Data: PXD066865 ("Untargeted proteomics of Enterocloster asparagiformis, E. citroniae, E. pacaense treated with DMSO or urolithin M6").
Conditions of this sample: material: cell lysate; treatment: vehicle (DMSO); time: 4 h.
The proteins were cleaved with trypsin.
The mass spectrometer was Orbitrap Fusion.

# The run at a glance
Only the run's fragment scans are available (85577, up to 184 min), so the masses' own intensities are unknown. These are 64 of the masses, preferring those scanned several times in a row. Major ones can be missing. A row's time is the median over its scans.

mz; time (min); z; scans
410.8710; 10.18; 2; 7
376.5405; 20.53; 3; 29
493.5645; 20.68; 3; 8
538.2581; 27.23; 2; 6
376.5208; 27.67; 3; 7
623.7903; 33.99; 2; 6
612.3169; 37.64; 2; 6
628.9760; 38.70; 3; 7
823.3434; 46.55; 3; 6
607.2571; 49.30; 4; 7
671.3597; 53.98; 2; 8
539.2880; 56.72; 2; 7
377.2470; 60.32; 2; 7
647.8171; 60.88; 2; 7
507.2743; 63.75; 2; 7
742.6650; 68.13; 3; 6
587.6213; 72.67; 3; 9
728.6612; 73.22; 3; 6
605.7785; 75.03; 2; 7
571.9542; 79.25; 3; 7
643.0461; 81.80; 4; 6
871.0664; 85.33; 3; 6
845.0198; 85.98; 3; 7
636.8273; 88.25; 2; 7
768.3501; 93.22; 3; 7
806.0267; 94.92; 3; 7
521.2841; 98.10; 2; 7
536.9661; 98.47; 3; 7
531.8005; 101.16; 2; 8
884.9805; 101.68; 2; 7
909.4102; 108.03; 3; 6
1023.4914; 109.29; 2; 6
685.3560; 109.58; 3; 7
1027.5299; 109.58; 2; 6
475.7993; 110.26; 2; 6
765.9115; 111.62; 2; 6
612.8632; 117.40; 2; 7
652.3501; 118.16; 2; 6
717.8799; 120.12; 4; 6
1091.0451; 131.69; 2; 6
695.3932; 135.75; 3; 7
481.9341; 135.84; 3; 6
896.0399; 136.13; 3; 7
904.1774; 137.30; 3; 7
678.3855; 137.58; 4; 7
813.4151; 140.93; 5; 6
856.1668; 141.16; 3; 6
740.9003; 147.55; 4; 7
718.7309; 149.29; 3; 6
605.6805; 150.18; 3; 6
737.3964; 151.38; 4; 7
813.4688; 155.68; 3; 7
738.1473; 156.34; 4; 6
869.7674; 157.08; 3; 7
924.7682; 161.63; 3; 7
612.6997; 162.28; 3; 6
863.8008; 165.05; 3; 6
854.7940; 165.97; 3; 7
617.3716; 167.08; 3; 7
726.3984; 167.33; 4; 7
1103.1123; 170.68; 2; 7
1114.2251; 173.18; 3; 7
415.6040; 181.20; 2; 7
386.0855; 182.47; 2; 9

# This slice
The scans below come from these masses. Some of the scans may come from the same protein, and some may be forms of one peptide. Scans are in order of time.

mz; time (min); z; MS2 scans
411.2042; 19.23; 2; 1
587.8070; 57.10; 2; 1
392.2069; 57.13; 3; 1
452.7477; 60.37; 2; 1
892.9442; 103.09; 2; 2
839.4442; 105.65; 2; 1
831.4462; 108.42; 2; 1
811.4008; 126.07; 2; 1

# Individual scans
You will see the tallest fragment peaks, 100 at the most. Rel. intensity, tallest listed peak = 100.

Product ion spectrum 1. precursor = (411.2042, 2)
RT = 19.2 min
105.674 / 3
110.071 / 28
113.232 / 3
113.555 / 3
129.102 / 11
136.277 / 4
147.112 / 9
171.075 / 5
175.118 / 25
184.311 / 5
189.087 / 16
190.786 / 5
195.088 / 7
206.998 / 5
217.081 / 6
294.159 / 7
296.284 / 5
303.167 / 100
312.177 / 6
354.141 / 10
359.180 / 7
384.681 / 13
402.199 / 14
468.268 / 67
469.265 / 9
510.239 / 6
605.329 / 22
Assignments: 175.118: y1 +R | 312.177: y2 +H | 468.268: y4 +GV | 605.329: y5 +H | 303.167: y5++ | 217.081: b2 +SE | 354.141: b3 +H | 189.087: a2 | 402.199: parent-H2O++ | 195.088: int. HG | 110.071: imm H
Putative IDs:
#1 SEHGVHR [probable]
Protein: Peptide chain release factor 2 (prfB, A0AA41K5B9, Enterocloster citroniae)

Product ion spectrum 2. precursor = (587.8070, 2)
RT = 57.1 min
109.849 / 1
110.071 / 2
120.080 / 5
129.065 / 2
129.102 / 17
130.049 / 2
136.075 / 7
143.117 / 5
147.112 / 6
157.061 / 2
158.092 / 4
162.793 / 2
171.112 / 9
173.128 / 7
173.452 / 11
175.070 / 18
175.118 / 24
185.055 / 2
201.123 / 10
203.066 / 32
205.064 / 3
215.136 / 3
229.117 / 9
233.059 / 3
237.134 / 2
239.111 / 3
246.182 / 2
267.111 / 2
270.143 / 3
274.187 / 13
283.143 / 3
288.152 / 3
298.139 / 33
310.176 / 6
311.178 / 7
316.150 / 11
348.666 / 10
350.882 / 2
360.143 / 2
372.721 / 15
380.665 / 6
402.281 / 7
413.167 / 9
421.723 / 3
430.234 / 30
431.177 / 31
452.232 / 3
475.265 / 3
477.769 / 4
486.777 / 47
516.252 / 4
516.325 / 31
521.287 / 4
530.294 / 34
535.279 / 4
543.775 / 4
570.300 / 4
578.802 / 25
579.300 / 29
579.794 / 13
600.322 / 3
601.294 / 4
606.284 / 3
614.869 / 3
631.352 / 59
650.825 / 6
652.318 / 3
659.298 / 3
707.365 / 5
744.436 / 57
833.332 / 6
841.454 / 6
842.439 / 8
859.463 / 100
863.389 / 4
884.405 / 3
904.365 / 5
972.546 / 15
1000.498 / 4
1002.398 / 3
Assignments: 175.118: y1 +R | 274.187: y2 +V | 402.281: y3 +K | 516.325: y4 +N | 631.352: y5 +D | 744.436: y6 +L | 372.721: y6++ | 859.463: y7 +D | 430.234: y7++ | 972.546: y8 +L | 486.777: y8++ | 530.294: y9++ +S | 203.066: b2 +DS | 316.150: b3 +L | 431.177: b4 +D | 1000.498: b9 | 158.092: y1-NH3 | 841.454: y7-H2O | 842.439: y7-NH3 | 421.723: y7-NH3++ | 477.769: y8-H2O++ | 521.287: y9-H2O++ | 185.055: b2-H2O | 298.139: b3-H2O | 413.167: b4-H2O | 884.405: b8-NH3 | 175.070: a2 | 288.152: a3 | 578.802: parent-H2O++ | 173.128: int. SL-CO | 201.123: int. SL | 229.117: int. LD | 579.300: parent-H2O++ isotope
Putative IDs:
#1 DSLDLDNKVR [confident]
Protein: Peptide chain release factor 2 (prfB, A0AA41K5B9, Enterocloster citroniae)

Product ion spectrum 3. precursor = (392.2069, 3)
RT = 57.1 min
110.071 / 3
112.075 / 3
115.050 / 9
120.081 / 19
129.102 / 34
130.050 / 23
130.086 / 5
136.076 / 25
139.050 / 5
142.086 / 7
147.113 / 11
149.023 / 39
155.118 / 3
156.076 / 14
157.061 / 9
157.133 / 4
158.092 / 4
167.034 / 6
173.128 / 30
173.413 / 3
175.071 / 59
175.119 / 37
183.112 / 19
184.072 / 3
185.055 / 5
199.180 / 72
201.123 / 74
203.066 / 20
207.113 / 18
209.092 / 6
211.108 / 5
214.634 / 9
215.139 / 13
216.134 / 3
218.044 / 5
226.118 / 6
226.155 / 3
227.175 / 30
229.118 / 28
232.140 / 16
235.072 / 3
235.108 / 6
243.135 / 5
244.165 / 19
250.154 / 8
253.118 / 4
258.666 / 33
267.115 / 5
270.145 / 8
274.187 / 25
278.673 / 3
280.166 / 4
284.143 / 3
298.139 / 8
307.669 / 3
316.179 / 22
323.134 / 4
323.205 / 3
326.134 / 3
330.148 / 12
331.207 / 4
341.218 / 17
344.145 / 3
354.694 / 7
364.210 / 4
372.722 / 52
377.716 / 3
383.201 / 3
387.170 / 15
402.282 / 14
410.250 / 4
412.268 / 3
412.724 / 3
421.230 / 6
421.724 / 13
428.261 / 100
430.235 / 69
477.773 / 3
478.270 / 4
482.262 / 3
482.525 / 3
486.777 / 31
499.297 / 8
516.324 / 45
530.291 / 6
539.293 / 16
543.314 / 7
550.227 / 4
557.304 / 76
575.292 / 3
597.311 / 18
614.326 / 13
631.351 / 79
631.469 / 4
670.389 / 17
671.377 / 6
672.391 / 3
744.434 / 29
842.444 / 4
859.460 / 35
The same neutral mass as scan 2, at another charge and at about the same time. Recurring here: scan 2's y4, y5, y6, y6++, y7, y7++, y8++ and y9++.
Assignments: 175.119: y1 +R | 274.187: y2 +V | 402.282: y3 +K | 516.324: y4 +N | 258.666: y4++ | 631.351: y5 +D | 316.179: y5++ | 744.434: y6 +L | 372.722: y6++ | 859.460: y7 +D | 430.235: y7++ | 486.777: y8++ +L | 530.291: y9++ +S | 203.066: b2 +DS | 158.092: y1-NH3 | 499.297: y4-NH3 | 250.154: y4-NH3++ | 614.326: y5-NH3 | 307.669: y5-NH3++ | 364.210: y6-NH3++ | 842.444: y7-NH3 | 421.230: y7-H2O++ | 421.724: y7-NH3++ | 477.773: y8-H2O++ | 185.055: b2-H2O | 298.139: b3-H2O | 175.071: a2 | 344.145: int. DLD | 478.270: y8-H2O++ isotope
Putative IDs:
#1 DSLDLDNKVR [confident]
Protein: Peptide chain release factor 2 (prfB, A0AA41K5B9, Enterocloster citroniae)

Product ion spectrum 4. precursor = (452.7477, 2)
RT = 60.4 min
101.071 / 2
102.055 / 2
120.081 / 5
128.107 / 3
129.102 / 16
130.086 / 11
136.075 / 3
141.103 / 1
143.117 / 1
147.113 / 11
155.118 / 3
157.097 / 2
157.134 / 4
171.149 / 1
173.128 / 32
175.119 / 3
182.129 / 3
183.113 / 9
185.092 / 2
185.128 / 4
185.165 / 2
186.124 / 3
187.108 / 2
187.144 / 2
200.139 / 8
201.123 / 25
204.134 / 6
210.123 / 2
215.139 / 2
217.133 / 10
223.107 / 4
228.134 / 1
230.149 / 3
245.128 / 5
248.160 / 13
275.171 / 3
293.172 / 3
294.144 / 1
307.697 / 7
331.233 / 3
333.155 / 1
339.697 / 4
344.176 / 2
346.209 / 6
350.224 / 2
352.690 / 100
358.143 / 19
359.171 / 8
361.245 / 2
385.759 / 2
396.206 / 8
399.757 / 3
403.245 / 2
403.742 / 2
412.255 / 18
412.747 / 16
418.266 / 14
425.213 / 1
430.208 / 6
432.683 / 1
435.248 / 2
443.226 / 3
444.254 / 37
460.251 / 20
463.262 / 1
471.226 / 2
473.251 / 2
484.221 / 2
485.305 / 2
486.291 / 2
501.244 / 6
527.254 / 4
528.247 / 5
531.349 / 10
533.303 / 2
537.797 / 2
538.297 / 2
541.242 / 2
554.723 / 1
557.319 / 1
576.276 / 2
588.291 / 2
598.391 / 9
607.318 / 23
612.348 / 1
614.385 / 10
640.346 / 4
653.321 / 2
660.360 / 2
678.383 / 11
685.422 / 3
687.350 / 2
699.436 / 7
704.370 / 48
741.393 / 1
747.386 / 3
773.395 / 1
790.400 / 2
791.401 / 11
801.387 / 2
Assignments: 147.113: y1 +K | 204.134: y2 +G | 275.171: y3 +A | 346.209: y4 +A | 460.251: y5 +N | 607.318: y6 +F | 704.370: y7 +P | 352.690: y7++ | 791.401: y8 +S | 396.206: y8++ | 201.123: b2 +IS | 129.102: y1-H2O | 130.086: y1-NH3 | 186.124: y2-H2O | 187.108: y2-NH3 | 443.226: y5-NH3 | 687.350: y7-NH3 | 344.176: y7-NH3++ | 773.395: y8-H2O | 183.113: b2-H2O | 173.128: a2 | 157.097: int. SP-CO | 185.092: int. SP | 217.133: int. PF-CO | 245.128: int. PF | 333.155: int. FNA | 359.171: int. PFN | 430.208: int. PFNA | 501.244: int. PFNAA | 120.081: imm F
Putative IDs:
#1 ISPFNAAGK [confident]
Protein: Peptide chain release factor 2 (prfB, A0AA41K5B9, Enterocloster citroniae)

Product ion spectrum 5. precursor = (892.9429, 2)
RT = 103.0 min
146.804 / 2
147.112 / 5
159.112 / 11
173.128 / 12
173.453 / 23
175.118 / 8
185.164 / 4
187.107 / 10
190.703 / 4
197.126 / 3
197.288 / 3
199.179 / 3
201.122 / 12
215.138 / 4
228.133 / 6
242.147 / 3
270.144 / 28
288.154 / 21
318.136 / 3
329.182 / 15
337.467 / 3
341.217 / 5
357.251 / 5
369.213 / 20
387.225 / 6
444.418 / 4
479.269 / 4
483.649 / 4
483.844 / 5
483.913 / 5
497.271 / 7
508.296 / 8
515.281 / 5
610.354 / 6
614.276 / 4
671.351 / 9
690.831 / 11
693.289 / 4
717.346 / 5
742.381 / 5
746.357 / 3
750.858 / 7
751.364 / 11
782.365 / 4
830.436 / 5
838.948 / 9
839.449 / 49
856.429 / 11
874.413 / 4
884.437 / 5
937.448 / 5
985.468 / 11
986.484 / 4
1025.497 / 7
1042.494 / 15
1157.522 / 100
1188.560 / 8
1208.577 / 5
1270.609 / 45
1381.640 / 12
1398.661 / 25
Assignments: 175.118: y1 +R | 671.351: y5 | 742.381: y6 +A | 856.429: y7 +N | 985.468: y8 +E | 1042.494: y9 +G | 1157.522: y10 +N[+0.9840] | 1270.609: y11 +I | 1398.661: y12 +Q | 187.107: b2 +SV | 288.154: b3 +T | 387.225: b4 +V | 515.281: b5 +Q | 1381.640: y12-NH3 | 690.831: y12-H2O++ | 270.144: b3-H2O | 369.213: b4-H2O | 497.271: b5-H2O | 610.354: b6-H2O | 1025.497: b10-H2O | 159.112: a2 | 884.437: parent-NH3++ | 173.128: int. VT-CO | 201.122: int. VT | 228.133: int. VQ | 242.147: int. QI | 329.182: int. TVQ | 341.217: int. VQI
Putative IDs:
#1 SVTVQIN[+0.9840]GENAYGYLR [confident]
Protein: Peptide chain release factor 2 (prfB, A0AA41K5B9, Enterocloster citroniae)

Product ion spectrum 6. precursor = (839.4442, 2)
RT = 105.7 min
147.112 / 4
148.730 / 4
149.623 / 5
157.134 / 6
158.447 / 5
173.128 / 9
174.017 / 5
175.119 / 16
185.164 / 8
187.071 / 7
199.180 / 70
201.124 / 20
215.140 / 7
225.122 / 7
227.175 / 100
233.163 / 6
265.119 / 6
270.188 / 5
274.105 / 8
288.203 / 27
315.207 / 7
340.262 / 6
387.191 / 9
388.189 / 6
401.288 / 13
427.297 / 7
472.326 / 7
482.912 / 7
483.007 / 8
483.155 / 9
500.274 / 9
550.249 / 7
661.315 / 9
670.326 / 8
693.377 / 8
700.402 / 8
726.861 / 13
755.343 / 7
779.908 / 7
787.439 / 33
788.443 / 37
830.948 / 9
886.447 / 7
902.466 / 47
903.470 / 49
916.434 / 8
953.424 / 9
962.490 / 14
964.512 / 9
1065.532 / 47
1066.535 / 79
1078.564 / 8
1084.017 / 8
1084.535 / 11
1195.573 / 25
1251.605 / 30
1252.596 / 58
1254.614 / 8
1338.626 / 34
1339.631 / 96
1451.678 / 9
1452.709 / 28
Assignments: 175.119: y1 +R | 288.203: y2 +L | 401.288: y3 +I | 472.326: y4 +A | 700.402: y6 +NN | 787.439: y7 +S | 902.466: y8 +D | 1065.532: y9 +Y | 1251.605: y11 +GE | 1338.626: y12 +S | 227.175: b2 +LL | 340.262: b3 +L | 427.297: b4 +S | 661.315: y12-NH3++ | 199.180: a2 | 274.105: int. SGE | 903.470: y8 isotope
Putative IDs:
#1 LLLSGEYDSNNAILR [confident]
Protein: a variant or close relative of Peptide chain release factor 2 (prfB, A0AA41K5B9, Enterocloster citroniae)

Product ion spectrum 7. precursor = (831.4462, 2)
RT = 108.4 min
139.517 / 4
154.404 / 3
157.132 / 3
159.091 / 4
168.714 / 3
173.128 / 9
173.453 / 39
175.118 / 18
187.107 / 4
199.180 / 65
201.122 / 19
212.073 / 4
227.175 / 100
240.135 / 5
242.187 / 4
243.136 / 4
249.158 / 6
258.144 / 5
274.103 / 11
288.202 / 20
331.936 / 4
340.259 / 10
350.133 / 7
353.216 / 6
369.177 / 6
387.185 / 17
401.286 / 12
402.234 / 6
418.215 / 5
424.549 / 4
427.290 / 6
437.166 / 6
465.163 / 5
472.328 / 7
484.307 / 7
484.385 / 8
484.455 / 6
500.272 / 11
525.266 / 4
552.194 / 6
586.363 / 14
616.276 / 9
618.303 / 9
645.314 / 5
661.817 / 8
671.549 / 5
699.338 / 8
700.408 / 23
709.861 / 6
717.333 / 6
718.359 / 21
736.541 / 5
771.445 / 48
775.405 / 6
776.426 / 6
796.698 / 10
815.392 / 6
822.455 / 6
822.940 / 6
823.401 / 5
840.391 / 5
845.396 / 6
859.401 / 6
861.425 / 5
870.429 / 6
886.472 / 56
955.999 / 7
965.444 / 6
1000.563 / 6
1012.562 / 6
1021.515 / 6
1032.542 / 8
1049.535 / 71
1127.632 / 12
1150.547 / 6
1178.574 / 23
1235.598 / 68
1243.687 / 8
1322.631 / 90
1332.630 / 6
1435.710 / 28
Assignments: 175.118: y1 +R | 288.202: y2 +L | 401.286: y3 +I | 586.363: y5 +NA | 700.408: y6 +N | 771.445: y7 +A | 886.472: y8 +D | 1049.535: y9 +Y | 525.266: y9++ | 1178.574: y10 +E | 1235.598: y11 +G | 618.303: y11++ | 1322.631: y12 +S | 661.817: y12++ | 1435.710: y13 +L | 718.359: y13++ | 227.175: b2 +LL | 340.259: b3 +L | 427.290: b4 +S | 484.307: b5 +G | 199.180: a2 | 173.128: int. LS-CO | 201.122: int. LS | 240.135: int. LSG-H2O | 258.144: int. LSG | 274.103: int. SGE | 350.133: int. GEY | 387.185: int. LSGE | 437.166: int. SGEY | 465.163: int. GEYD
Putative IDs:
#1 LLLSGEYDANNAILR [confident]
Protein: Peptide chain release factor 2 (prfB, A0AA41K5B9, Enterocloster citroniae)

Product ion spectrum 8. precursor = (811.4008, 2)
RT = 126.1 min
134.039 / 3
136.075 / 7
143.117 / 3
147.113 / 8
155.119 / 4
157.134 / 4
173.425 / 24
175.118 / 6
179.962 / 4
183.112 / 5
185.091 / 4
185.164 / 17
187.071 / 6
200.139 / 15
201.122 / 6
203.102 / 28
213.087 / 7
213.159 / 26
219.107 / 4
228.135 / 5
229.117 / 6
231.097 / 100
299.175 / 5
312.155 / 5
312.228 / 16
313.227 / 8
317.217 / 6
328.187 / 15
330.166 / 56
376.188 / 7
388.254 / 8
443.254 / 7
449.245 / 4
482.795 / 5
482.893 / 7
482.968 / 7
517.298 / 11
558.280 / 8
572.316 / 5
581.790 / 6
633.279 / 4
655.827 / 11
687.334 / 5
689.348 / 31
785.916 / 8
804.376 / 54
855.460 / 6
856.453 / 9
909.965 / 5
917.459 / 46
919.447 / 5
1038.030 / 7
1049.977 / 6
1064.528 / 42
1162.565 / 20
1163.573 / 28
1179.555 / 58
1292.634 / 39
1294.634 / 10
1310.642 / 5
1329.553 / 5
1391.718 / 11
Assignments: 147.113: y1 +K | 317.217: y3 +GI | 388.254: y4 +A | 517.298: y5 +E | 689.348: y7 +GD | 804.376: y8 +D | 917.459: y9 +L | 1064.528: y10 +F | 1179.555: y11 +D | 1292.634: y12 +L | 1391.718: y13 +V | 231.097: b2 +TE | 330.166: b3 +V | 443.254: b4 +L | 558.280: b5 +D | 213.087: b2-H2O | 312.155: b3-H2O | 687.334: b6-H2O | 203.102: a2 | 185.164: int. VL-CO | 201.122: int. EV-CO | 213.159: int. VL | 229.117: int. EV | 328.187: int. VLD | 376.188: int. LDF
Putative IDs:
#1 TEVLDFLDGDEAGIK [confident]
Protein: Peptide chain release factor 2 (prfB, A0AA41K5B9, Enterocloster citroniae)

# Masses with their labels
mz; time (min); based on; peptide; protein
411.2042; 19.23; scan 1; SEHGVHR; prfB
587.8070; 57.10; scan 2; DSLDLDNKVR; prfB
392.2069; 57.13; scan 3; DSLDLDNKVR; prfB
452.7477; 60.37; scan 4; ISPFNAAGK; prfB
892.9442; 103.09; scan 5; SVTVQIN[+0.9840]GENAYGYLR; prfB
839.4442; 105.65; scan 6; LLLSGEYDSNNAILR; a variant or close relative of prfB
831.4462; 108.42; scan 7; LLLSGEYDANNAILR; prfB
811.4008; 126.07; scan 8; TEVLDFLDGDEAGIK; prfB

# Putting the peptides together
- Scans 1, 2, 3, 4, 5, 6, 7 and 8: 7 peptides of Peptide chain release factor 2 (prfB, A0AA41K5B9, Enterocloster citroniae) or of its close relatives.